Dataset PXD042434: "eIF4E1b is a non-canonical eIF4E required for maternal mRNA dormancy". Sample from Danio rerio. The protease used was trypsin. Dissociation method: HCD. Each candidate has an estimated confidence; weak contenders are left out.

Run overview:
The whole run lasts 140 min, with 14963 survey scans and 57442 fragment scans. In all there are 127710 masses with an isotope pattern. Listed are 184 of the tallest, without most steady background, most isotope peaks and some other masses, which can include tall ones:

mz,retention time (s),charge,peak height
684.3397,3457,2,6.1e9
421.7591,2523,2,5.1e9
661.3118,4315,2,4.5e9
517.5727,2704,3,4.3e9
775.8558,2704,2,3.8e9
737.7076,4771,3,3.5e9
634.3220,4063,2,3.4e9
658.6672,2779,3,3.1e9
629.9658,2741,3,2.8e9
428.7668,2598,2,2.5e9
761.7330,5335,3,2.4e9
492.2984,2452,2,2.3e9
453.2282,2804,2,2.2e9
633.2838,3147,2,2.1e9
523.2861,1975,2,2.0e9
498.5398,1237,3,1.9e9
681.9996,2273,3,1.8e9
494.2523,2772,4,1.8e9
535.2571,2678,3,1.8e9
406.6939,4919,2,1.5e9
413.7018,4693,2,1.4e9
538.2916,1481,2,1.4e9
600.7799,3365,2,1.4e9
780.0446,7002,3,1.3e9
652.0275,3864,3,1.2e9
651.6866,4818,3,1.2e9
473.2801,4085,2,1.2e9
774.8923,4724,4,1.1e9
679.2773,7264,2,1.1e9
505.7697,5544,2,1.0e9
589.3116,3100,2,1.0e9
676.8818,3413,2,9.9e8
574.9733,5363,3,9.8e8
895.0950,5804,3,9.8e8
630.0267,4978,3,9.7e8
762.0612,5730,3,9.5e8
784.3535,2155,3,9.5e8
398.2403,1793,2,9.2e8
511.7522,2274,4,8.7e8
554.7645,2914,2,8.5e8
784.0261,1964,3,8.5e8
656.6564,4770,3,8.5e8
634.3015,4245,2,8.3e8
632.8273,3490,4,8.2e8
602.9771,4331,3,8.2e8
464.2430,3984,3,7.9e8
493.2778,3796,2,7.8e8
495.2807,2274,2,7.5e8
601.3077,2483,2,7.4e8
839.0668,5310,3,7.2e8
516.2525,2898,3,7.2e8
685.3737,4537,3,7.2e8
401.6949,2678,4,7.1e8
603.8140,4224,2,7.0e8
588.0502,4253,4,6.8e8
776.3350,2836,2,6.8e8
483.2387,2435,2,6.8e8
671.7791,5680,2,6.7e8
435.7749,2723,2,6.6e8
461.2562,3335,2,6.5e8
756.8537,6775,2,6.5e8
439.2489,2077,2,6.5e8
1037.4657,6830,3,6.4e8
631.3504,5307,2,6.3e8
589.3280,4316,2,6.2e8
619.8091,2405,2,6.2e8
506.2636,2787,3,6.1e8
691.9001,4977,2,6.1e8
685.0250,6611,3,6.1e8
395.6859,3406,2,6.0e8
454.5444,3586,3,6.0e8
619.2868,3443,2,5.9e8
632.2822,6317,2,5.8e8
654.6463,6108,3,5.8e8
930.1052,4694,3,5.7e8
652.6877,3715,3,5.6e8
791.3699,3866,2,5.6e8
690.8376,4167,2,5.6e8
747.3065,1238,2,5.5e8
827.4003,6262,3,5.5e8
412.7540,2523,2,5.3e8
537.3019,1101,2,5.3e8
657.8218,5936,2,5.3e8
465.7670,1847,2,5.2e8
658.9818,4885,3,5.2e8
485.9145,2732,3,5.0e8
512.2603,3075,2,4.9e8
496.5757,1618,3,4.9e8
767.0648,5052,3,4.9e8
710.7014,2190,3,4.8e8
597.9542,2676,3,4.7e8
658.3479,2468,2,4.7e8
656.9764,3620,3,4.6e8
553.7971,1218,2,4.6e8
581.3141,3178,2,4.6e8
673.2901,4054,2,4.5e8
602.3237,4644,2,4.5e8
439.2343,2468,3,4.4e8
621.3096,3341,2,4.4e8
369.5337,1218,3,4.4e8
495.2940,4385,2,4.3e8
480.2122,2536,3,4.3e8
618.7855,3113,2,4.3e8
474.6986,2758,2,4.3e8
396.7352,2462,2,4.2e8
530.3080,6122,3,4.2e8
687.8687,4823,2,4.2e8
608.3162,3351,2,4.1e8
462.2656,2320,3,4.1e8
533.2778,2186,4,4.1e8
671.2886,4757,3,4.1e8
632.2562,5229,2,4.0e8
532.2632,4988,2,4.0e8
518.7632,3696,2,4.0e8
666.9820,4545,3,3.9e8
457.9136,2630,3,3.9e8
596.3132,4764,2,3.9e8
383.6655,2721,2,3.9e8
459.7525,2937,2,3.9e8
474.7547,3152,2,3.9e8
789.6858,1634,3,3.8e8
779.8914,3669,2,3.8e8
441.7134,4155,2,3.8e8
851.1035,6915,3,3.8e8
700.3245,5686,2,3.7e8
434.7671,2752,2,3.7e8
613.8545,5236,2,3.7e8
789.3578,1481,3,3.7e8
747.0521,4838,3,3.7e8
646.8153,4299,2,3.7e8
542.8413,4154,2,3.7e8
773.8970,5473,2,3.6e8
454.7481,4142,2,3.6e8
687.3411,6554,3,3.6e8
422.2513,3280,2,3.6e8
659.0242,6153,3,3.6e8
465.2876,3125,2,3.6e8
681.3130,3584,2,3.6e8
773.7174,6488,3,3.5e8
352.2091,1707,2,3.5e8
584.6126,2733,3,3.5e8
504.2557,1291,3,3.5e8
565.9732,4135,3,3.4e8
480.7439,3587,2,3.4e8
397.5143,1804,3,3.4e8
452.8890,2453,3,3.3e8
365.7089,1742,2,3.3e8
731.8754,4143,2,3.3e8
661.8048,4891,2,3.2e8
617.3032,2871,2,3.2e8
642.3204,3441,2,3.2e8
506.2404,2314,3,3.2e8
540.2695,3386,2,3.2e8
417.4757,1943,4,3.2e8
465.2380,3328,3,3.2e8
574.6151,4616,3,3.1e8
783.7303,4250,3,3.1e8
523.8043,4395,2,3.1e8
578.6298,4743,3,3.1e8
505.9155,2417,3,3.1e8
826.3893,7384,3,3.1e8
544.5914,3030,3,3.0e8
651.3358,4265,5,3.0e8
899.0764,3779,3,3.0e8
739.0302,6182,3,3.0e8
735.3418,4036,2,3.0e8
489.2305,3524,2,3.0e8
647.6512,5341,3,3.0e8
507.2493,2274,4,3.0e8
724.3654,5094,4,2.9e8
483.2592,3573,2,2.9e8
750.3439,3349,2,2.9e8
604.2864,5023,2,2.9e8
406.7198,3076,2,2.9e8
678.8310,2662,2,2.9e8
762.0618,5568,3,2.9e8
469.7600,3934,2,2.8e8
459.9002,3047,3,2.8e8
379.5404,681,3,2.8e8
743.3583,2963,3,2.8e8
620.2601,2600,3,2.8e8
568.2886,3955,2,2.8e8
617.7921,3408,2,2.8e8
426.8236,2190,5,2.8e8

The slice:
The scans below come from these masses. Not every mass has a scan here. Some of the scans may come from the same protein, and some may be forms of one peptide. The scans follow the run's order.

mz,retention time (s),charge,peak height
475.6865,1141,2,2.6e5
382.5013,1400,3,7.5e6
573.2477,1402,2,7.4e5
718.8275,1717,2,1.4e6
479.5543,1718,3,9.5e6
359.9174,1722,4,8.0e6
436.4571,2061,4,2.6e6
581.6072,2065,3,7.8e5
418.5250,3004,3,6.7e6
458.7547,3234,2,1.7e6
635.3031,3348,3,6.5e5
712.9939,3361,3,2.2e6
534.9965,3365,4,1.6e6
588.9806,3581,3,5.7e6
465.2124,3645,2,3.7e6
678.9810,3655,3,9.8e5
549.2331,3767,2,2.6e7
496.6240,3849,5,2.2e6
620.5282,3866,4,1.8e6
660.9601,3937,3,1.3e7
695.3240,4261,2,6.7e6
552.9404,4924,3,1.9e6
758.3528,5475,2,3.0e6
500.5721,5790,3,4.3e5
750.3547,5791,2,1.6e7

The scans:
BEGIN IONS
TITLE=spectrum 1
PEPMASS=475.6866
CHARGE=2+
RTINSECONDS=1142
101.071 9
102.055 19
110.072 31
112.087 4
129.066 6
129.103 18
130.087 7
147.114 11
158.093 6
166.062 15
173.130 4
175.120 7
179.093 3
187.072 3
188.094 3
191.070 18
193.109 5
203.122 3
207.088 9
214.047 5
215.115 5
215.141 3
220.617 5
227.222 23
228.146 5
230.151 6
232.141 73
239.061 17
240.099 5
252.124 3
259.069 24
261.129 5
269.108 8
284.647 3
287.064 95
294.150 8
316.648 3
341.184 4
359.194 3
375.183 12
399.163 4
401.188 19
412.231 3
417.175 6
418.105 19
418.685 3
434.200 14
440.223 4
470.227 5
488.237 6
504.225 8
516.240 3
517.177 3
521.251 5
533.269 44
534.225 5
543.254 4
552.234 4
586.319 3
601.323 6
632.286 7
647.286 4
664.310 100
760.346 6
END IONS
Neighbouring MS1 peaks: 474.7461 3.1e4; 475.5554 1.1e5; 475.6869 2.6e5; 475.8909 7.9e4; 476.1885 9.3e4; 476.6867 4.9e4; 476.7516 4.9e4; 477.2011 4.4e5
Peak identities: 110.072 is H immonium; 112.087 is R-NH3 immonium; 158.093 is y1-NH3; 175.120 is y1; 215.115 is y2-NH3; 232.141 is y2; 259.069 is a2; 269.108 is internal HM; 287.064 is b2; 401.188 is y7²⁺; 417.175 is y4-NH3; 418.105 is b3; 434.200 is y4; 516.240 is y5-NH3; 517.177 is b4; 533.269 is y5; 647.286 is y6-NH3; 664.310 is y6
Candidate: C[+45.9877]HMVSDGR, probability 0.90
Source protein: Microfibril-associated glycoprotein 4-like (mfap4.14, A0A2R8RUH9)

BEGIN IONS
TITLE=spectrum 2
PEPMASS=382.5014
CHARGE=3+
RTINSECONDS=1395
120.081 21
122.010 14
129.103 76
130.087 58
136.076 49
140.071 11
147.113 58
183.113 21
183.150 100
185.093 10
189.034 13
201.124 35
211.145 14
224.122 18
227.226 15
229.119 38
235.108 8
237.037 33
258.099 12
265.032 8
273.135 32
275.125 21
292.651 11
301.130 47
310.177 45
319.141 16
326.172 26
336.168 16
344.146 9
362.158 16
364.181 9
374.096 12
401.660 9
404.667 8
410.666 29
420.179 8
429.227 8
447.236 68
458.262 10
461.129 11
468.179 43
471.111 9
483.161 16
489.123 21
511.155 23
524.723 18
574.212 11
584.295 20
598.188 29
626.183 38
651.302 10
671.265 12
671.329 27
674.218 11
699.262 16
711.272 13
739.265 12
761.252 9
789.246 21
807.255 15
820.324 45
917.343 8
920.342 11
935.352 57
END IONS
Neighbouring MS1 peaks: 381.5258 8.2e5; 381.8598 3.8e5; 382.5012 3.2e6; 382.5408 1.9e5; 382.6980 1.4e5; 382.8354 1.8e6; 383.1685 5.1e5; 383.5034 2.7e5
Peak identities: 129.103 is y1-H2O; 130.087 is y1-NH3; 136.076 is Y immonium; 147.113 is y1; 183.150 is a2; 201.124 is internal LD-CO; 211.145 is b2; 224.122 is y3²⁺; 229.119 is internal LD; 237.037 is internal C[+45.9877]S; 265.032 is internal DC[+45.9877]; 273.135 is internal HY-CO; 275.125 is internal HH; 292.651 is y4²⁺; 301.130 is internal HY; 310.177 is y2; 326.172 is b3; 336.168 is y5²⁺; 344.146 is internal SHH-H2O; 362.158 is internal SHH; 374.096 is internal C[+45.9877]SH; 401.660 is y6-H2O²⁺; 410.666 is y6²⁺; 429.227 is y3-H2O; 447.236 is y3; 468.179 is y7²⁺; 489.123 is internal DC[+45.9877]SH; 511.155 is internal C[+45.9877]SHH; 524.723 is y8²⁺; 584.295 is y4; 671.265 is a6; 671.329 is y5; 699.262 is b6; 820.324 is y6; 917.343 is y7-H2O; 935.352 is y7
Candidate: PLDC[+45.9877]SHHYK, probability 0.90
Source protein: Microfibril-associated glycoprotein 4-like (mfap4.14, A0A2R8RUH9)

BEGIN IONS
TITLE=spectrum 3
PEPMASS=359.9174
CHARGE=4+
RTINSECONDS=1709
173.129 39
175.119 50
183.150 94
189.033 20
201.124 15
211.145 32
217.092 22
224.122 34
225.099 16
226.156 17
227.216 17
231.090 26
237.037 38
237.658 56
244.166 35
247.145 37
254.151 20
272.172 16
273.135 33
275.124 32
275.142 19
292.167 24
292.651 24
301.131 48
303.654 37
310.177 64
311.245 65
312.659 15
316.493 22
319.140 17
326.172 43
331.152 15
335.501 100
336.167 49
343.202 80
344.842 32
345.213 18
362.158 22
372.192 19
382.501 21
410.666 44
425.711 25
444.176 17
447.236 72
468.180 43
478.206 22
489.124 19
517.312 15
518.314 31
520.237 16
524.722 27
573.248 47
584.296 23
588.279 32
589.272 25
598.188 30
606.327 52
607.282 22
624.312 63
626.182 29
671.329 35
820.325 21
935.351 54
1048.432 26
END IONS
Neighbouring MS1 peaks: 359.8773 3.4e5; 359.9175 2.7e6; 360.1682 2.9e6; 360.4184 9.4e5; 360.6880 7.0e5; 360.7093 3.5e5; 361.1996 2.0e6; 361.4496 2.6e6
Compared with scan 2, the neutral mass is about 291.16 Da heavier. Recurring here: that scan's y4²⁺, y5, y5²⁺, y6, y6²⁺, y7, y7²⁺ and y8²⁺.
Peak identities: 224.122 is y3²⁺; 275.142 is b2-NH3; 292.167 is b2; 292.651 is y4²⁺; 310.177 is y2; 326.172 is internal PLD; 336.167 is y5²⁺; 362.158 is internal SHH; 372.192 is b3-NH3; 382.501 is y9³⁺; 410.666 is y6²⁺; 447.236 is y3; 468.180 is y7²⁺; 489.124 is internal DC[+45.9877]SH; 524.722 is y8²⁺; 573.248 is y9²⁺; 584.296 is y4; 671.329 is y5; 820.325 is y6; 935.351 is y7; 1048.432 is y8
Candidate: YKPLDC[+45.9877]SHHYK, probability 0.90
Source protein: Microfibril-associated glycoprotein 4-like (mfap4.14, A0A2R8RUH9)

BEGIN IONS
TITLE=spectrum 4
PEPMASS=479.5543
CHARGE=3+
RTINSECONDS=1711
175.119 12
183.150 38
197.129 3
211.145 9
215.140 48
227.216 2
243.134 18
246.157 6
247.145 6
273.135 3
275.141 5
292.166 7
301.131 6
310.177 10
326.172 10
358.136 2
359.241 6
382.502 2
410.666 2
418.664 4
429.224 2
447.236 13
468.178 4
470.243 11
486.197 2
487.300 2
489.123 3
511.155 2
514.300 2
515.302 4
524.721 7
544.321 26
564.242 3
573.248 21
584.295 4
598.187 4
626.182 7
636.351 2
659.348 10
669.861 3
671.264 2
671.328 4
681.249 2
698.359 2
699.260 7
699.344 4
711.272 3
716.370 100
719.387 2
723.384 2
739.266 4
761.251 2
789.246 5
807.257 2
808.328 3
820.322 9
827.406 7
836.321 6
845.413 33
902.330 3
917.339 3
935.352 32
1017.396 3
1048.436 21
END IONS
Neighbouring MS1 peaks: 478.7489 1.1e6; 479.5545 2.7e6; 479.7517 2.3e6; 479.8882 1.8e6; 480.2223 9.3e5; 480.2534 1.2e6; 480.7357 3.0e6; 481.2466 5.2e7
The same neutral mass as scan 3, in a different charge state and at about the same time. Shared peaks include that scan's y6, y6²⁺, y7, y7²⁺, y8, y8²⁺, y9²⁺ and y9³⁺.
Peak identities: 275.141 is b2-NH3; 292.166 is b2; 310.177 is y2; 326.172 is internal PLD; 382.502 is y9³⁺; 410.666 is y6²⁺; 429.224 is y3-H2O; 447.236 is y3; 468.178 is y7²⁺; 489.123 is internal DC[+45.9877]SH; 511.155 is internal C[+45.9877]SHH; 524.721 is y8²⁺; 564.242 is b9²⁺; 573.248 is y9²⁺; 584.295 is y4; 671.328 is y5; 699.260 is internal PLDC[+45.9877]SH; 820.322 is y6; 917.339 is y7-H2O; 935.352 is y7; 1048.436 is y8
Candidate: YKPLDC[+45.9877]SHHYK, probability 0.90
Source protein: Microfibril-associated glycoprotein 4-like (mfap4.14, A0A2R8RUH9)

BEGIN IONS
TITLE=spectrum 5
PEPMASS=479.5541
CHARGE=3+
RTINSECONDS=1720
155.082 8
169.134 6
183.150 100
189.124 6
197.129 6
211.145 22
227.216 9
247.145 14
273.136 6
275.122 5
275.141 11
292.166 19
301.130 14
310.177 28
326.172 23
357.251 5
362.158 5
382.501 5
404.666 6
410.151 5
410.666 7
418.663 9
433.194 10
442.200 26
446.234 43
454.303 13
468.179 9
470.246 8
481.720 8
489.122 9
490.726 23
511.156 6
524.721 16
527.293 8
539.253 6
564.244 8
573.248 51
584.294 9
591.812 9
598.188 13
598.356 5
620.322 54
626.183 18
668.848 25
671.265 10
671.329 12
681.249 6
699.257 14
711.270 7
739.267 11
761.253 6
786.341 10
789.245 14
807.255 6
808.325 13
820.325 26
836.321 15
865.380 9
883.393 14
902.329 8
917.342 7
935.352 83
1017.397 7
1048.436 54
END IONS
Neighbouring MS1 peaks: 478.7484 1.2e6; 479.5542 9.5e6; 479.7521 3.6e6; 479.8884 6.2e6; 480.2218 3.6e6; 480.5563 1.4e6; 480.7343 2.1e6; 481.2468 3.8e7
Same neutral mass as scan 3, in a different charge state and at about the same time. Recurring here: that scan's y6, y6²⁺, y7, y7²⁺, y8, y8²⁺, y9²⁺ and y9³⁺.
Peak identities: 275.141 is b2-NH3; 292.166 is b2; 310.177 is y2; 326.172 is internal PLD; 362.158 is internal SHH; 382.501 is y9³⁺; 410.666 is y6²⁺; 468.179 is y7²⁺; 489.122 is internal DC[+45.9877]SH; 511.156 is internal C[+45.9877]SHH; 524.721 is y8²⁺; 564.244 is b9²⁺; 573.248 is y9²⁺; 584.294 is y4; 671.329 is y5; 699.257 is internal PLDC[+45.9877]SH; 820.325 is y6; 917.342 is y7-H2O; 935.352 is y7; 1048.436 is y8
Candidate: YKPLDC[+45.9877]SHHYK, probability 0.90
Source protein: Microfibril-associated glycoprotein 4-like (mfap4.14, A0A2R8RUH9)

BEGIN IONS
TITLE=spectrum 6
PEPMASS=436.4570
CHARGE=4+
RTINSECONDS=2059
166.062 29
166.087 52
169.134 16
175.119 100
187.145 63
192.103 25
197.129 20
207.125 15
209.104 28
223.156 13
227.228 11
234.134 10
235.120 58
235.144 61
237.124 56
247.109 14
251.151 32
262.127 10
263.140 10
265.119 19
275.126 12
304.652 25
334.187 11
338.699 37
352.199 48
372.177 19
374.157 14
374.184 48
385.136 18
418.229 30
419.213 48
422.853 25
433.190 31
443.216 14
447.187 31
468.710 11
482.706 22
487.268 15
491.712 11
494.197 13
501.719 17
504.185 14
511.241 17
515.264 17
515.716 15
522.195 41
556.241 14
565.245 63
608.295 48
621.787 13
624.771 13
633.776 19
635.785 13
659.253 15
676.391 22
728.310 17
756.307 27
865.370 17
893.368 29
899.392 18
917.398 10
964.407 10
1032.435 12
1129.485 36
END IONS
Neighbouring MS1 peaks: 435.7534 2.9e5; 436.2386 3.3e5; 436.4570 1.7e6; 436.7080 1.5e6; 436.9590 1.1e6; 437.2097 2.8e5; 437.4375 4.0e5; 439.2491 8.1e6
Peak identities: 166.087 is y1; 235.144 is a2; 237.124 is y2; 263.140 is b2; 304.652 is y5²⁺; 334.187 is internal TIH-H2O; 352.199 is internal TIH; 372.177 is internal HPH; 374.184 is y3; 385.136 is internal PDGD; 422.853 is y11³⁺; 443.216 is internal PHHA; 511.241 is y4; 515.264 is internal YTIH; 522.195 is internal PDGDH; 556.241 is y10-H2O²⁺; 565.245 is y10²⁺; 608.295 is y5; 624.771 is y11-H2O²⁺; 633.776 is y11²⁺; 899.392 is y8-H2O; 917.398 is y8; 1032.435 is y9; 1129.485 is y10
Candidate: VYTIHPDGDHPHHAF, probability 0.99
Source protein: Microfibril-associated glycoprotein 4-like (mfap4.14, A0A2R8RUH9)

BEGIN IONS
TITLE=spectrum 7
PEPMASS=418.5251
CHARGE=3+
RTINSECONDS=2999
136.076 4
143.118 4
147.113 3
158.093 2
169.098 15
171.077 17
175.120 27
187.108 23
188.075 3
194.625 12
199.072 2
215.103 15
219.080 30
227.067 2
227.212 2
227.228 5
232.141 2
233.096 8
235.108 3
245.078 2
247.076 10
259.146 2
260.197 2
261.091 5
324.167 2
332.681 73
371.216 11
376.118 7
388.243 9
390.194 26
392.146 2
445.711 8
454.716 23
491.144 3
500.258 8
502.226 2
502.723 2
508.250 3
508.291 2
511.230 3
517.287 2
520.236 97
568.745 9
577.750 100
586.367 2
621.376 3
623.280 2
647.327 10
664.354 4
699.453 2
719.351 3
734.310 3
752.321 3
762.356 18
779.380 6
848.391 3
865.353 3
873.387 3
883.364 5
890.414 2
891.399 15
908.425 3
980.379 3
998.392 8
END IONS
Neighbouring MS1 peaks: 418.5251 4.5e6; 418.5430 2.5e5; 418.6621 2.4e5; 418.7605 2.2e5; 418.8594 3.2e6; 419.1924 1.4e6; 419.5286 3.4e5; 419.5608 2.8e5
Peak identities: 158.093 is y1-NH3; 175.120 is y1; 187.108 is a2; 194.625 is y3²⁺; 215.103 is b2; 219.080 is internal DM-CO; 227.067 is internal ED-H2O; 233.096 is internal ME-CO; 245.078 is internal ED; 247.076 is internal DM; 259.146 is y4²⁺; 261.091 is internal ME; 324.167 is y5-NH3²⁺; 332.681 is y5²⁺; 371.216 is y3-NH3; 376.118 is internal DME; 388.243 is y3; 390.194 is y6²⁺; 392.146 is internal EDF; 445.711 is y7-H2O²⁺; 454.716 is y7²⁺; 491.144 is internal DMED; 500.258 is y4-NH3; 511.230 is y8-H2O²⁺; 517.287 is y4; 520.236 is y8²⁺; 568.745 is y9-H2O²⁺; 577.750 is y9²⁺; 647.327 is y5-NH3; 664.354 is y5; 762.356 is y6-NH3; 779.380 is y6; 890.414 is y7-H2O; 891.399 is y7-NH3; 908.425 is y7
Candidate: VDMEDFEGRR, probability 0.99
Source protein: Microfibril-associated glycoprotein 4-like (mfap4.14, A0A2R8RUH9)

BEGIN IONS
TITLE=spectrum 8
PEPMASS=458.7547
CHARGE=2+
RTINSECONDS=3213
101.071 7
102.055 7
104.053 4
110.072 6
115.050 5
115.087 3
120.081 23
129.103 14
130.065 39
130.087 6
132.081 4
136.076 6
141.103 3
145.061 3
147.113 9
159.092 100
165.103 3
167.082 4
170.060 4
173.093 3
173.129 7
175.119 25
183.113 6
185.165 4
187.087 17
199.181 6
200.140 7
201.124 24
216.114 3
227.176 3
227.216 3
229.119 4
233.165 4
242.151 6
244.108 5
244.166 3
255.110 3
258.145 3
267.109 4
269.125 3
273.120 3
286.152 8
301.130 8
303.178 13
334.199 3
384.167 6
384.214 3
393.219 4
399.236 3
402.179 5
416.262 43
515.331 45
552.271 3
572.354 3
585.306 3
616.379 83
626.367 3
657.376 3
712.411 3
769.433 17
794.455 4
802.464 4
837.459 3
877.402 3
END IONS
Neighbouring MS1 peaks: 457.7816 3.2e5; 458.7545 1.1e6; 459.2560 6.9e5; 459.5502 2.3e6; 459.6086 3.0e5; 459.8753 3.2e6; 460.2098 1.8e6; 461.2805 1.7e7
Peak identities: 101.071 is Q immonium; 115.050 is b2; 159.092 is W immonium; 173.129 is internal TV-CO; 175.119 is y1; 183.113 is internal TV-H2O; 201.124 is internal TV; 216.114 is internal GW-CO; 242.151 is internal IQ; 244.108 is internal GW; 286.152 is y2-NH3; 301.130 is b3; 303.178 is y2; 384.167 is b4-H2O; 393.219 is y6-NH3²⁺; 399.236 is y3-NH3; 402.179 is b4; 416.262 is y3; 515.331 is y4; 616.379 is y5; 802.464 is y6
Candidate: GGWTVIQR, probability 0.95
Source protein: Microfibril-associated glycoprotein 4-like (mfap4.14, A0A2R8RUH9)

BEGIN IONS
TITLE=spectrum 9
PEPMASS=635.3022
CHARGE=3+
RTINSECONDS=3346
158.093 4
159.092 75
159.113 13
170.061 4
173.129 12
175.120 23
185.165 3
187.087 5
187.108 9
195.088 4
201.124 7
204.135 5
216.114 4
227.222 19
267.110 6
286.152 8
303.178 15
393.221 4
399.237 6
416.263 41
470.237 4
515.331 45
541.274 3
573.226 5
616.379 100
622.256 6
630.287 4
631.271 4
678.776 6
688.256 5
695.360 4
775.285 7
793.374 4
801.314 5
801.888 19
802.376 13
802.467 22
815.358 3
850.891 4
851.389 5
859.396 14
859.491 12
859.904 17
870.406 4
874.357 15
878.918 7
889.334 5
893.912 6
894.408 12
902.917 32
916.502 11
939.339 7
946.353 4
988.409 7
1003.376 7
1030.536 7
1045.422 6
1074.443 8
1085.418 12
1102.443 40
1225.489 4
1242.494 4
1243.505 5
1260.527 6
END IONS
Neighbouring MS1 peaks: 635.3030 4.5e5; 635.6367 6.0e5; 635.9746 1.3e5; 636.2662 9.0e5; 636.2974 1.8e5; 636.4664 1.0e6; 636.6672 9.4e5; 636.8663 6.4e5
Relative to scan 8, this peptide measures about 987.39 Da heavier. The peaks in common include that scan's y1, y2, y3, y4 and y5. Shifted by that mass: scan 8's b2 to 1102.443 (b11 here).
Peak identities: 158.093 is y1-NH3; 159.092 is W immonium; 159.113 is a2; 173.129 is internal TV-CO; 175.120 is y1; 187.108 is b2; 201.124 is internal TV; 286.152 is y2-NH3; 303.178 is y2; 393.221 is y6-NH3²⁺; 399.237 is y3-NH3; 416.263 is y3; 515.331 is y4; 616.379 is y5; 630.287 is b6; 793.374 is y14-NH3²⁺; 801.888 is y14²⁺; 850.891 is y15-NH3²⁺; 851.389 is y15-NH3²⁺ iso1; 859.396 is y15²⁺; 859.904 is y15²⁺ iso1; 874.357 is b8; 893.912 is y16-H2O²⁺; 894.408 is y16-NH3²⁺; 902.917 is y16²⁺; 916.502 is y8; 988.409 is b9; 1030.536 is y9; 1045.422 is b10; 1074.443 is a11; 1085.418 is b11-NH3; 1102.443 is b11
Candidate: VSDGRDEDNGGWTVIQR, probability 0.99
Source protein: Microfibril-associated glycoprotein 4-like (mfap4.14, A0A2R8RUH9)

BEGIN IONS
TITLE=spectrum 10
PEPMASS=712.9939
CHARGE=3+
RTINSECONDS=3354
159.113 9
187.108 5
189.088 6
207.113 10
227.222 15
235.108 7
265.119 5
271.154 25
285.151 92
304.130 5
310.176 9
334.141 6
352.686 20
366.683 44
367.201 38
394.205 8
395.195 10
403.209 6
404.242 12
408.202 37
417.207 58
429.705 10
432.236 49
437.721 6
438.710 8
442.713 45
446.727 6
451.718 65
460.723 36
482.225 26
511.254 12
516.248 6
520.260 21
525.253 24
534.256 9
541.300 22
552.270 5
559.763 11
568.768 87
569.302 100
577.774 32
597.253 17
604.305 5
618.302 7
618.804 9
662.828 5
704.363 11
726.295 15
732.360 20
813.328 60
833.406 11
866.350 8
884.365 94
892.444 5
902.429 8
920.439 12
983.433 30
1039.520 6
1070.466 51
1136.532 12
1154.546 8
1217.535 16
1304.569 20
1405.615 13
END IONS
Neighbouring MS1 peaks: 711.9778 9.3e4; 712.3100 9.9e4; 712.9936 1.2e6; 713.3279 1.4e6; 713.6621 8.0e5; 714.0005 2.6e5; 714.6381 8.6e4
Peak identities: 159.113 is internal SV-CO; 187.108 is internal SV; 189.088 is internal TS; 207.113 is internal SF-CO; 235.108 is internal SF; 265.119 is internal YT; 285.151 is b5²⁺; 310.176 is y2; 366.683 is b6²⁺; 367.201 is y3; 404.242 is a4; 408.202 is b7-H2O²⁺; 417.207 is b7²⁺; 432.236 is b4; 451.718 is b8-H2O²⁺; 460.723 is b8²⁺; 482.225 is y4; 525.253 is b9-H2O²⁺; 534.256 is b9²⁺; 552.270 is b5-NH3; 568.768 is b10-H2O²⁺; 577.774 is b10²⁺; 597.253 is y5; 618.302 is b11-H2O²⁺; 618.804 is b11-H2O²⁺ iso1; 662.828 is b12²⁺; 704.363 is a6; 726.295 is y6; 732.360 is b6; 813.328 is y7; 833.406 is b7; 866.350 is y8-H2O; 884.365 is y8; 892.444 is a8; 902.429 is b8-H2O; 920.439 is b8; 983.433 is y9; 1070.466 is y10; 1136.532 is b10-H2O; 1154.546 is b10; 1217.535 is y11; 1304.569 is y12; 1405.615 is y13
Candidate: RGFAHYTSFSVASEDDGYK, probability 0.99
Source protein: Microfibril-associated glycoprotein 4-like (mfap4.14, A0A2R8RUH9)

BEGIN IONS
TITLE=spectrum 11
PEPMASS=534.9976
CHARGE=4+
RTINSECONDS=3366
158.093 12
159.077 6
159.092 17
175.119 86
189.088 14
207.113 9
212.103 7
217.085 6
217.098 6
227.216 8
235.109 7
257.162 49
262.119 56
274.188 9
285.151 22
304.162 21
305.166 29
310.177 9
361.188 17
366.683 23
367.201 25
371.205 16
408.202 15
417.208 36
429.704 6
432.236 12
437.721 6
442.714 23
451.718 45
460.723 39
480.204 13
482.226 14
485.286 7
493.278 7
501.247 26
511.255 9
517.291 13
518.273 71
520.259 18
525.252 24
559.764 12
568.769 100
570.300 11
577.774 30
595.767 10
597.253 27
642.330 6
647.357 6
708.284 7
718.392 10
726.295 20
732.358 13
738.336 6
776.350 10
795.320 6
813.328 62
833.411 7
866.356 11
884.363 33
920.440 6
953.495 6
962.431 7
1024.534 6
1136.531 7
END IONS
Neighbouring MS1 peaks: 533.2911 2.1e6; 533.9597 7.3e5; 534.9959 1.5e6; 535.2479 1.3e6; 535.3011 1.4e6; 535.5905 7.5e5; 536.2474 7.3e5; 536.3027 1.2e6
The same neutral mass as scan 10, at another charge and at about the same time. The peaks in common include scan 10's b10²⁺, y2, y3, y4, y5, y6, y7 and y8.
Peak identities: 159.077 is internal AS; 189.088 is internal TS; 207.113 is internal SF-CO; 217.085 is internal SE; 217.098 is internal SF-H2O; 235.109 is internal SF; 285.151 is b5²⁺; 310.177 is y2; 366.683 is b6²⁺; 367.201 is y3; 408.202 is b7-H2O²⁺; 417.208 is b7²⁺; 432.236 is b4; 451.718 is b8-H2O²⁺; 460.723 is b8²⁺; 482.226 is y4; 525.252 is b9-H2O²⁺; 568.769 is b10-H2O²⁺; 577.774 is b10²⁺; 597.253 is y5; 708.284 is y6-H2O; 726.295 is y6; 732.358 is b6; 795.320 is y7-H2O; 813.328 is y7; 833.411 is b7; 866.356 is y8-H2O; 884.363 is y8; 920.440 is b8; 962.431 is y17²⁺; 1136.531 is b10-H2O
Candidate: RGFAHYTSFSVASEDDGYK, probability 0.99
Source protein: Microfibril-associated glycoprotein 4-like (mfap4.14, A0A2R8RUH9)

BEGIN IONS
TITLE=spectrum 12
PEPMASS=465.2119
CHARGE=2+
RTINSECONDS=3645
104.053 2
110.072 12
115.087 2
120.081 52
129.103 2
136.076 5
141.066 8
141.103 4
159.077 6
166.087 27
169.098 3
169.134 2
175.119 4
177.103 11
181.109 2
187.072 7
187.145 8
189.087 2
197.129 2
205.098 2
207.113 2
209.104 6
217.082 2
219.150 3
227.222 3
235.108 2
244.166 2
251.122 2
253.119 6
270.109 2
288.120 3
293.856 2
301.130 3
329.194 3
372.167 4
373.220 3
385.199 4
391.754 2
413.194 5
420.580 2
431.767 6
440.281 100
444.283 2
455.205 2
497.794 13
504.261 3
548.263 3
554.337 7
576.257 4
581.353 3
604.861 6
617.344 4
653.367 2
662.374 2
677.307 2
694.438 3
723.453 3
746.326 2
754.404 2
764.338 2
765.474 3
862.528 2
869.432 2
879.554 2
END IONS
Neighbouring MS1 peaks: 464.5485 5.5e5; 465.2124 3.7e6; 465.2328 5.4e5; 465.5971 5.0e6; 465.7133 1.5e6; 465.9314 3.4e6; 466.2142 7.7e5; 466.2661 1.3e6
Peak identities: 110.072 is H immonium; 120.081 is F immonium; 136.076 is Y immonium; 166.087 is y1; 177.103 is a2; 205.098 is b2; 235.108 is y2-H2O; 253.119 is y2; 372.167 is internal AHY; 385.199 is a4; 413.194 is b4; 548.263 is a5; 576.257 is b5; 677.307 is b6; 746.326 is b7-H2O; 764.338 is b7
Candidate: GFAHYTSF, probability 0.98
Source protein: Microfibril-associated glycoprotein 4-like (mfap4.14, A0A2R8RUH9)

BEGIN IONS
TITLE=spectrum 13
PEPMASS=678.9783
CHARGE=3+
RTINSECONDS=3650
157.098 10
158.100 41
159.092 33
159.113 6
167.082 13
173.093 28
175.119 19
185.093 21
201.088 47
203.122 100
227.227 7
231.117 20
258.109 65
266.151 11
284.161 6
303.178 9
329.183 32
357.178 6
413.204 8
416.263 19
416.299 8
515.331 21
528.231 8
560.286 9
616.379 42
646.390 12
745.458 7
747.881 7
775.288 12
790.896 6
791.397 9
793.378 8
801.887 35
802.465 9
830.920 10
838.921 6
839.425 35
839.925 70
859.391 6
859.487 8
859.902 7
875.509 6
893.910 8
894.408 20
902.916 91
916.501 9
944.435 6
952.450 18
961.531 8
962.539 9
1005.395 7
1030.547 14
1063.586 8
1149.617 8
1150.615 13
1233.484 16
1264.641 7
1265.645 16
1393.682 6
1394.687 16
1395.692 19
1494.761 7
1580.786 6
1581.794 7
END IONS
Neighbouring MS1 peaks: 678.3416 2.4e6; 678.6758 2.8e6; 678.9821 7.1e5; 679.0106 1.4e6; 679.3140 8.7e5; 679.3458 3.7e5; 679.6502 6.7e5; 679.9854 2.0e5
Relative to scan 9, the neutral mass is about 131.03 Da heavier. Recurring here: that scan's y2, y3, y4, y5, y8, y9, y14²⁺ and y16²⁺. Moved by the same mass: that scan's b8 to 1005.395 (b9 here), b11 to 1233.484 (b12 here).
Peak identities: 159.092 is W immonium; 175.119 is y1; 203.122 is a2; 231.117 is b2; 303.178 is y2; 416.263 is y3; 515.331 is y4; 616.379 is y5; 793.378 is y14-NH3²⁺; 801.887 is y14²⁺; 802.465 is y6; 859.487 is y7; 893.910 is y16-H2O²⁺; 894.408 is y16-NH3²⁺; 902.916 is y16²⁺; 916.501 is y8; 952.450 is y17²⁺; 1005.395 is b9; 1030.547 is y9; 1233.484 is b12
Candidate: MVSDGRDEDNGGWTVIQR, probability 0.90
Source protein: Microfibril-associated glycoprotein 4-like (mfap4.14, A0A2R8RUH9)

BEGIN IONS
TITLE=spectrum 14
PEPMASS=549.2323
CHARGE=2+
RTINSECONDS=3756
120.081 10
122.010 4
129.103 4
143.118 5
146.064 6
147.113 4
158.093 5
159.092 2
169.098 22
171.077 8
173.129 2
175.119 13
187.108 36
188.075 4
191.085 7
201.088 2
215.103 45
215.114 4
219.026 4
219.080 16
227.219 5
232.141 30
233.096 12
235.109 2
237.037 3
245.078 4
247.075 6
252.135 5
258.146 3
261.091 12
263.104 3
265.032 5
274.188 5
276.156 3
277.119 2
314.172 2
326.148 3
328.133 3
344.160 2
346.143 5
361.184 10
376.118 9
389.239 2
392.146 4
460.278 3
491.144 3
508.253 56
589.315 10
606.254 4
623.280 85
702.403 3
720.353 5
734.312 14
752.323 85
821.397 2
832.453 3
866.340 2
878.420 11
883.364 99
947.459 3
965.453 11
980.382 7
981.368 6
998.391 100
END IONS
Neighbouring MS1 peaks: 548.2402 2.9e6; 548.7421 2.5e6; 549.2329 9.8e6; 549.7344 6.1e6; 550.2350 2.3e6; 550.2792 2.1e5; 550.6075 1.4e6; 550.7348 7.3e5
Relative to scan 7, the neutral mass is about 156.10 Da lighter. Shared peaks include that scan's b2 and y1. Shifted by that mass: scan 7's y3 to 232.141 (y2 here), y4 to 361.184 (y3 here), y5 to 508.253 (y4 here), y6 to 623.280 (y5 here), y7 to 752.323 (y6 here).
Peak identities: 120.081 is F immonium; 158.093 is y1-NH3; 175.119 is y1; 187.108 is a2; 215.103 is b2; 215.114 is y2-NH3; 219.080 is internal DM-CO; 232.141 is y2; 233.096 is internal ME-CO; 235.109 is internal DF-CO; 245.078 is internal ED; 247.075 is internal DM; 261.091 is internal ME; 263.104 is internal DF; 277.119 is internal FE; 328.133 is b3-H2O; 344.160 is y3-NH3; 346.143 is b3; 361.184 is y3; 376.118 is internal DME; 392.146 is internal EDF; 491.144 is internal DMED; 508.253 is y4; 606.254 is y5-NH3; 623.280 is y5; 734.312 is y6-H2O; 752.323 is y6; 883.364 is y7; 980.382 is y8-H2O; 981.368 is y8-NH3; 998.391 is y8
Candidate: VDMEDFEGR, probability 0.99
Source protein: Microfibril-associated glycoprotein 4-like (mfap4.14, A0A2R8RUH9)

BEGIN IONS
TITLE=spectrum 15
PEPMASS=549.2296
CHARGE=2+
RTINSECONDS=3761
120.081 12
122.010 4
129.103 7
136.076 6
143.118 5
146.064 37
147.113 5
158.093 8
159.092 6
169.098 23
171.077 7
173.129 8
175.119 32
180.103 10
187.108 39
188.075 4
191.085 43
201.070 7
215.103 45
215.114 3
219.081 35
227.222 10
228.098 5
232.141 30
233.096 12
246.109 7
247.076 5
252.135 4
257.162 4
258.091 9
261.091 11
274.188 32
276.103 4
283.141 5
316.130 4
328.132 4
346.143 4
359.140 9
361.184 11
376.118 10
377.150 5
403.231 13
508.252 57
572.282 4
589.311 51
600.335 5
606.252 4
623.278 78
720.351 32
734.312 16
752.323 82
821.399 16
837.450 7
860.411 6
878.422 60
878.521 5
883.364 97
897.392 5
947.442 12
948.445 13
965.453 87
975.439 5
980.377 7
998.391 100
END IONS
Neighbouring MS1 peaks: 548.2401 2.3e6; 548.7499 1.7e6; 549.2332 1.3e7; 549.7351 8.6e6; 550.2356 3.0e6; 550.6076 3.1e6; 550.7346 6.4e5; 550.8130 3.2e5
The same precursor as scan 14 and at about the same time. Shared peaks include scan 14's y1, y2, y3, y4, y5, y6, y7 and y8.
Peak identities: 120.081 is F immonium; 158.093 is y1-NH3; 175.119 is y1; 187.108 is a2; 215.103 is b2; 215.114 is y2-NH3; 219.081 is internal DM-CO; 232.141 is y2; 233.096 is internal ME-CO; 247.076 is internal DM; 261.091 is internal ME; 328.132 is b3-H2O; 346.143 is b3; 361.184 is y3; 376.118 is internal DME; 508.252 is y4; 606.252 is y5-NH3; 623.278 is y5; 734.312 is y6-H2O; 752.323 is y6; 883.364 is y7; 980.377 is y8-H2O; 998.391 is y8
Candidate: VDMEDFEGR, probability 0.90
Source protein: Microfibril-associated glycoprotein 4-like (mfap4.14, A0A2R8RUH9)

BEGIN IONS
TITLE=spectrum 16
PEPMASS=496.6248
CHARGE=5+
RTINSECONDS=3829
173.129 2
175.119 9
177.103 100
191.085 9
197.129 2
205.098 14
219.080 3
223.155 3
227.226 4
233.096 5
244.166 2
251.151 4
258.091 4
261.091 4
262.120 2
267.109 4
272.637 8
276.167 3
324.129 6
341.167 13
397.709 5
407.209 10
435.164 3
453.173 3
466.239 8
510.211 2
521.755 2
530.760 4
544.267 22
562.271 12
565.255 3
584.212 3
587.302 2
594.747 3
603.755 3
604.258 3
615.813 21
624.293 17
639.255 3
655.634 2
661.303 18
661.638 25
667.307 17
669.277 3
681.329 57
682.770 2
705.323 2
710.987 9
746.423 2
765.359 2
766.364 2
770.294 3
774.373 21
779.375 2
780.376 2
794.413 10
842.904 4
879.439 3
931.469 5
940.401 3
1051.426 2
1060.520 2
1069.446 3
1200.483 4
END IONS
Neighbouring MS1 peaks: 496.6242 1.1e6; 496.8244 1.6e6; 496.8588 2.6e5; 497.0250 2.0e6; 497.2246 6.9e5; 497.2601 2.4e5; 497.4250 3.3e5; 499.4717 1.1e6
Peak identities: 175.119 is y1; 177.103 is a2; 191.085 is internal SM-CO; 205.098 is b2; 219.080 is internal SM; 223.155 is internal HI-CO; 233.096 is internal MT; 251.151 is internal HI; 261.091 is internal ME; 262.120 is b3; 267.109 is internal EH; 272.637 is y4²⁺; 276.167 is y2; 324.129 is internal GEH; 341.167 is y5²⁺; 397.709 is y6²⁺; 407.209 is y3; 453.173 is internal EGEH; 466.239 is y7²⁺; 510.211 is internal GEHW; 521.755 is y8-H2O²⁺; 530.760 is y8²⁺; 544.267 is y4; 562.271 is y13³⁺; 587.302 is y9²⁺; 615.813 is y10²⁺; 624.293 is y15³⁺; 667.307 is y16³⁺; 681.329 is y5; 710.987 is y17³⁺; 774.373 is y12²⁺; 794.413 is y6; 842.904 is y13²⁺; 931.469 is y7; 1060.520 is y8
Candidate: GFGSMEGEHWMGLEHIHHMTR, probability 0.99
Source protein: Microfibril-associated glycoprotein 4-like (mfap4.14, A0A2R8RUH9)

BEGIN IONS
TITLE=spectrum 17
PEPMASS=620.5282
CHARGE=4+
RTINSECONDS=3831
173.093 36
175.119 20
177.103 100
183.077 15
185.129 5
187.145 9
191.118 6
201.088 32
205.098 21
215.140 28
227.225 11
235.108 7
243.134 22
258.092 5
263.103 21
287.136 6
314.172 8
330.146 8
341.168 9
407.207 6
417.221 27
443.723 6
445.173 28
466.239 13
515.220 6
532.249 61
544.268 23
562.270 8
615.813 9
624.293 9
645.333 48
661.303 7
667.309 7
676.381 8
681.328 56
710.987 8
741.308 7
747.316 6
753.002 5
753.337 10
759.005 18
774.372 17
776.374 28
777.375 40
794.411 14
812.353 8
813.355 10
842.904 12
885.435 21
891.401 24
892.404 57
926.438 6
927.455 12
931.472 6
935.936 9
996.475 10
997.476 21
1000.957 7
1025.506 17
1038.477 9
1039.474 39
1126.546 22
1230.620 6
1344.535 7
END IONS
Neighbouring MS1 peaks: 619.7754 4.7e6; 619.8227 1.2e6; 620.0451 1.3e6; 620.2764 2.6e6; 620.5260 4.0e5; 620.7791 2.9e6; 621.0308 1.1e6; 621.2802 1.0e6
The same neutral mass as scan 16, in a different charge state and at about the same time. Shared peaks include scan 16's y7²⁺, y10²⁺, y12²⁺, y13²⁺, y13³⁺, y15³⁺, y16³⁺ and y17³⁺.
Peak identities: 175.119 is y1; 177.103 is a2; 205.098 is b2; 341.168 is y5²⁺; 407.207 is y3; 466.239 is y7²⁺; 544.268 is y4; 562.270 is y13³⁺; 615.813 is y10²⁺; 624.293 is y15³⁺; 667.309 is y16³⁺; 681.328 is y5; 710.987 is y17³⁺; 759.005 is y19³⁺; 774.372 is y12²⁺; 794.411 is y6; 842.904 is y13²⁺; 931.472 is y7; 935.936 is y15²⁺; 1230.620 is y10
Candidate: GFGSMEGEHWMGLEHIHHMTR, probability 0.99
Source protein: Microfibril-associated glycoprotein 4-like (mfap4.14, A0A2R8RUH9)

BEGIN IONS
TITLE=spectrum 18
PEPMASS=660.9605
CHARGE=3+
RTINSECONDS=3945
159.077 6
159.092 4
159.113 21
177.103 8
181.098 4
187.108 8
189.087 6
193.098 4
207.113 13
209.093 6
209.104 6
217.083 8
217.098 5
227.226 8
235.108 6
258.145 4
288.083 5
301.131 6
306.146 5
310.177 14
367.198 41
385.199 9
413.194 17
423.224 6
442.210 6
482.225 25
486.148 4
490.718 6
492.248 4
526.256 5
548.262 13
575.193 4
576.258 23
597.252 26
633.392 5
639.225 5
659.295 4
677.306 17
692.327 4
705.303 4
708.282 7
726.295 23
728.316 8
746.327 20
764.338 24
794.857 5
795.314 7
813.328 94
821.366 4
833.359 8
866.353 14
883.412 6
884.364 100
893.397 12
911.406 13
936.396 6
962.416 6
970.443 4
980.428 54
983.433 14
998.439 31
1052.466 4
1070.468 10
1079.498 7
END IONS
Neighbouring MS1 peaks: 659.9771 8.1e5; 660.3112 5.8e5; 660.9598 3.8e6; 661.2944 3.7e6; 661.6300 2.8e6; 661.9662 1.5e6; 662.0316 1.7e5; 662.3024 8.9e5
Compared with scan 10, the neutral mass is about 156.10 Da lighter. The peaks in common include scan 10's y3, y4, y5, y6, y7, y8, y9 and y10. Shifted by that mass: scan 10's b6 to 576.258 (b5 here), b7 to 677.306 (b6 here), b8 to 764.338 (b7 here), b10 to 998.439 (b9 here).
Peak identities: 159.077 is internal AS; 159.113 is internal SV-CO; 177.103 is a2; 187.108 is internal SV; 189.087 is internal TS; 207.113 is internal SF-CO; 209.104 is internal AH; 217.083 is internal SE; 217.098 is internal SF-H2O; 235.108 is internal SF; 258.145 is internal SVA; 288.083 is internal DDG; 301.131 is internal HY; 310.177 is y2; 367.198 is y3; 385.199 is a4; 413.194 is b4; 482.225 is y4; 490.718 is b9-H2O²⁺; 548.262 is a5; 576.258 is b5; 597.252 is y5; 659.295 is b6-H2O; 677.306 is b6; 708.282 is y6-H2O; 726.295 is y6; 746.327 is b7-H2O; 764.338 is b7; 795.314 is y7-H2O; 813.328 is y7; 866.353 is y8-H2O; 883.412 is a8; 884.364 is y8; 893.397 is b8-H2O; 911.406 is b8; 962.416 is y17²⁺; 970.443 is a9; 980.428 is b9-H2O; 983.433 is y9; 998.439 is b9; 1070.468 is y10; 1079.498 is b10-H2O
Candidate: GFAHYTSFSVASEDDGYK, probability 0.99
Source protein: Microfibril-associated glycoprotein 4-like (mfap4.14, A0A2R8RUH9)

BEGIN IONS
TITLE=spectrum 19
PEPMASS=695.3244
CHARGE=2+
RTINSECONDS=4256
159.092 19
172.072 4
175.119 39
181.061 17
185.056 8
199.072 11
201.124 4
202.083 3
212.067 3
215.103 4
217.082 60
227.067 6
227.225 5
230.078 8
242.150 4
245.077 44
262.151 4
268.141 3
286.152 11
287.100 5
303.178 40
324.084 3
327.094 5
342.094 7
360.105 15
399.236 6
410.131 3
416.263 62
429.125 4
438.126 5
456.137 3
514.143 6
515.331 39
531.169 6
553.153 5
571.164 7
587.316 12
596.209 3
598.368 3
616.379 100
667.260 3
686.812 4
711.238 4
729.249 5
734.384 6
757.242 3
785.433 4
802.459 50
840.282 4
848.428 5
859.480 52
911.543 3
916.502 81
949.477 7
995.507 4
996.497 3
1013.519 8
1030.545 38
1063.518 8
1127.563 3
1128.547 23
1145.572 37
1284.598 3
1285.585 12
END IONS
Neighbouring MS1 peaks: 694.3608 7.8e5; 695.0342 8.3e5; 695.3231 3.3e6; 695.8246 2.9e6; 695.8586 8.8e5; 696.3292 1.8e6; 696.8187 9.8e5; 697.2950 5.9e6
Compared with scan 8, the neutral mass is about 473.14 Da heavier. Shared peaks include scan 8's y1, y2, y3, y4, y5 and y6.
Peak identities: 159.092 is W immonium; 172.072 is internal NG; 175.119 is y1; 201.124 is internal TV; 202.083 is internal DN-CO; 217.082 is a2; 227.067 is b2-H2O; 230.078 is internal DN; 242.150 is internal IQ; 245.077 is b2; 286.152 is y2-NH3; 287.100 is internal DNG; 303.178 is y2; 342.094 is b3-H2O; 360.105 is b3; 399.236 is y3-NH3; 416.263 is y3; 456.137 is b4-H2O; 514.143 is b5-NH3; 515.331 is y4; 531.169 is b5; 571.164 is b6-NH3; 598.368 is y5-H2O; 616.379 is y5; 686.812 is parent-NH3²⁺; 757.242 is b7-NH3; 785.433 is y6-NH3; 802.459 is y6; 859.480 is y7; 916.502 is y8; 1013.519 is y9-NH3; 1030.545 is y9; 1127.563 is y10-H2O; 1128.547 is y10-NH3; 1145.572 is y10
Candidate: DEDNGGWTVIQR, probability 0.99
Source protein: Microfibril-associated glycoprotein 4-like (mfap4.14, A0A2R8RUH9)

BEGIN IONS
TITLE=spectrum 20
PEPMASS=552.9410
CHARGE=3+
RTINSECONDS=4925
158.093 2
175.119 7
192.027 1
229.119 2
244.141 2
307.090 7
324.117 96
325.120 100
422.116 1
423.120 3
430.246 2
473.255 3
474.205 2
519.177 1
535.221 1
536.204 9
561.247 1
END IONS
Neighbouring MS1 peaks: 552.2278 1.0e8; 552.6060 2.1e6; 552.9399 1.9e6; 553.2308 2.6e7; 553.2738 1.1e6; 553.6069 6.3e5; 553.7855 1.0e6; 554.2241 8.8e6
Peak identities: nothing assigned
Candidate: unknown

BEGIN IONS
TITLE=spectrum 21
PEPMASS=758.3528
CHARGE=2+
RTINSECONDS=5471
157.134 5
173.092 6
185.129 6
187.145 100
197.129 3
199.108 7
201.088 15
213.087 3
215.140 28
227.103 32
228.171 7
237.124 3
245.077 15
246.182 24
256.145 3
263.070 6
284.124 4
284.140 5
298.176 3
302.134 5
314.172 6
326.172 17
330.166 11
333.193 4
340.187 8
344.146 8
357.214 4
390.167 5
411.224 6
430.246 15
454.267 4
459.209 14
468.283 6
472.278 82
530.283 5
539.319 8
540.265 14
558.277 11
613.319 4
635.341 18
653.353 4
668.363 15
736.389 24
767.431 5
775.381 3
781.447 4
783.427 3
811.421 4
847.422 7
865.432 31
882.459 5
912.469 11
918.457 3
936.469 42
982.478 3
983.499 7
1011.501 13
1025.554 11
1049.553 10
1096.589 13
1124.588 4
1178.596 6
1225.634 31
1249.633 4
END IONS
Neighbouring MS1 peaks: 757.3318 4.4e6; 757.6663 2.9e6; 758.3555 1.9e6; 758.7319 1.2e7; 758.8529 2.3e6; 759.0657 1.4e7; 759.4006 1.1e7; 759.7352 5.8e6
Peak identities: 263.070 is b2; 333.193 is y2; 430.246 is y3; 982.478 is y7; 1178.596 is y9-H2O
Candidate: M(ox)DGTLNFYQPWK, probability 0.90
Source protein: Microfibril-associated glycoprotein 4-like (mfap4.14, A0A2R8RUH9)

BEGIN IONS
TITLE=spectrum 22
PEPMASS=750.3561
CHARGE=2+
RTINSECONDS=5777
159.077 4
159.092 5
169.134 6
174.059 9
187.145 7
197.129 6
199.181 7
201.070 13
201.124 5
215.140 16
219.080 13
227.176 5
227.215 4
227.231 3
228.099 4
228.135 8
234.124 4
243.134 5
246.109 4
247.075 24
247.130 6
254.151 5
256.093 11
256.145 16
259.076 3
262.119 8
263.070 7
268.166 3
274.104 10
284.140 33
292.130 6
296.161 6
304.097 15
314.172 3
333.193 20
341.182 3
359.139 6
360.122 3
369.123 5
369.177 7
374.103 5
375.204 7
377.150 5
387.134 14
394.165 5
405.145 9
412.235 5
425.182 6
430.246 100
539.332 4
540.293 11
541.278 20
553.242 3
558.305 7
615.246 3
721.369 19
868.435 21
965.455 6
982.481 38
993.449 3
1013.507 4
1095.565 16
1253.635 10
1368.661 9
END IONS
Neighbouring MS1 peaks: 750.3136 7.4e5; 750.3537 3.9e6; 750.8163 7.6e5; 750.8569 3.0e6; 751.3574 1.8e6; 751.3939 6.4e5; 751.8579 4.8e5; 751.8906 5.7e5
Against scan 21, the neutral mass is about 15.99 Da lighter. Shared peaks include that scan's y2, y3 and y7. Shifted by that mass: that scan's b2 to 247.075.
Peak identities: 159.077 is internal GT; 159.092 is W immonium; 187.145 is internal TL-CO; 197.129 is internal TL-H2O; 215.140 is internal TL; 219.080 is a2; 228.135 is internal LN; 234.124 is internal NF-CO; 247.075 is b2; 256.093 is internal DGT-H2O; 256.145 is internal PW-CO; 262.119 is internal NF; 274.104 is internal DGT; 284.140 is internal PW; 292.130 is internal YQ; 304.097 is b3; 333.193 is y2; 375.204 is internal LNF; 377.150 is a4; 387.134 is b4-H2O; 405.145 is b4; 412.235 is y3-H2O; 425.182 is internal NFY; 430.246 is y3; 540.293 is y4-H2O; 541.278 is y4-NH3; 553.242 is internal NFYQ; 558.305 is y4; 615.246 is b6-NH3; 721.369 is y5; 868.435 is y6; 965.455 is y7-NH3; 982.481 is y7; 1095.565 is y8; 1253.635 is y10; 1368.661 is y11
Candidate: MDGTLNFYQPWK, probability 0.99
Source protein: Microfibril-associated glycoprotein 4-like (mfap4.14, A0A2R8RUH9)

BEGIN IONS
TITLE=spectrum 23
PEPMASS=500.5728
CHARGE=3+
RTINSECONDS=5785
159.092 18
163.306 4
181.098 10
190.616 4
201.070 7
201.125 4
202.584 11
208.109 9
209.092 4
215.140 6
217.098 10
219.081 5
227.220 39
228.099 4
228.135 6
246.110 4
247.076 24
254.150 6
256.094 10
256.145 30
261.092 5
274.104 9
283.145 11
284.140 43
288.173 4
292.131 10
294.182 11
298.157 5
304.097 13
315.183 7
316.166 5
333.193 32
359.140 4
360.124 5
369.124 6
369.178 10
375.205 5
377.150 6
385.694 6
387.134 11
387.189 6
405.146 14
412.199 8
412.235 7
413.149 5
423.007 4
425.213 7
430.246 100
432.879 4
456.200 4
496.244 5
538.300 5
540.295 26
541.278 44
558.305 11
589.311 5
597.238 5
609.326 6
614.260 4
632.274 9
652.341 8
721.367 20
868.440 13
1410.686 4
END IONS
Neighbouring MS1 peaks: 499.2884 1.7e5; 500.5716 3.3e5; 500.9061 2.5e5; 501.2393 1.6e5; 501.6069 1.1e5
Same neutral mass as scan 22, in a different charge state and at about the same time. Shared peaks include scan 22's b2, b3, b4, y2, y3, y4, y5 and y6.
Peak identities: 159.092 is W immonium; 215.140 is internal TL; 219.081 is a2; 228.135 is internal LN; 247.076 is b2; 256.094 is internal DGT-H2O; 256.145 is internal PW-CO; 274.104 is internal DGT; 284.140 is internal PW; 292.131 is internal YQ; 304.097 is b3; 315.183 is y2-H2O; 316.166 is y2-NH3; 333.193 is y2; 375.205 is internal LNF; 377.150 is a4; 387.134 is b4-H2O; 387.189 is internal DGTL; 405.146 is b4; 412.199 is internal QPW; 412.235 is y3-H2O; 430.246 is y3; 540.295 is y4-H2O; 541.278 is y4-NH3; 558.305 is y4; 614.260 is b6-H2O; 632.274 is b6; 721.367 is y5; 868.440 is y6
Candidate: MDGTLNFYQPWK, probability 0.99
Source protein: Microfibril-associated glycoprotein 4-like (mfap4.14, A0A2R8RUH9)

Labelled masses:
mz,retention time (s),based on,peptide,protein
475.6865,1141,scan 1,C[+45.9877]HMVSDGR,mfap4.14
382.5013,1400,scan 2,PLDC[+45.9877]SHHYK,mfap4.14
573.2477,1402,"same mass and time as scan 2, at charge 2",PLDC[+45.9877]SHHYK,mfap4.14
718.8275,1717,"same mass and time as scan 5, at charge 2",YKPLDC[+45.9877]SHHYK,mfap4.14
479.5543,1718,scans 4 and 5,YKPLDC[+45.9877]SHHYK,mfap4.14
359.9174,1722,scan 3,YKPLDC[+45.9877]SHHYK,mfap4.14
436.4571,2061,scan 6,VYTIHPDGDHPHHAF,mfap4.14
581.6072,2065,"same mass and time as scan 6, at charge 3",VYTIHPDGDHPHHAF,mfap4.14
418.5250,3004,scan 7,VDMEDFEGRR,mfap4.14
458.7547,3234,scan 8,GGWTVIQR,mfap4.14
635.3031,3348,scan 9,VSDGRDEDNGGWTVIQR,mfap4.14
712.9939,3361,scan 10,RGFAHYTSFSVASEDDGYK,mfap4.14
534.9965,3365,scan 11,RGFAHYTSFSVASEDDGYK,mfap4.14
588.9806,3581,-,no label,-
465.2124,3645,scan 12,GFAHYTSF,mfap4.14
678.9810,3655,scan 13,MVSDGRDEDNGGWTVIQR,mfap4.14
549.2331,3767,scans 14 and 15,VDMEDFEGR,mfap4.14
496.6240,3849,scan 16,GFGSMEGEHWMGLEHIHHMTR,mfap4.14
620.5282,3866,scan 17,GFGSMEGEHWMGLEHIHHMTR,mfap4.14
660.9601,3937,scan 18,GFAHYTSFSVASEDDGYK,mfap4.14
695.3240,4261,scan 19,DEDNGGWTVIQR,mfap4.14
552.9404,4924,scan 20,no label,-
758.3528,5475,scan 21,M(ox)DGTLNFYQPWK,mfap4.14
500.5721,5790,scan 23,MDGTLNFYQPWK,mfap4.14
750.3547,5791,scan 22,MDGTLNFYQPWK,mfap4.14

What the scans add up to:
- Scans 1, 2, 3, 4, 5, 6, 7, 8, 9, 10, 11, 12, 13, 14, 15, 16, 17, 18, 19, 21, 22 and 23: 15 peptides of Microfibril-associated glycoprotein 4-like (mfap4.14, A0A2R8RUH9). These scans cover residues 23-33, 41-75, 77-88, 93-113 and 121-148 of its 245 residues.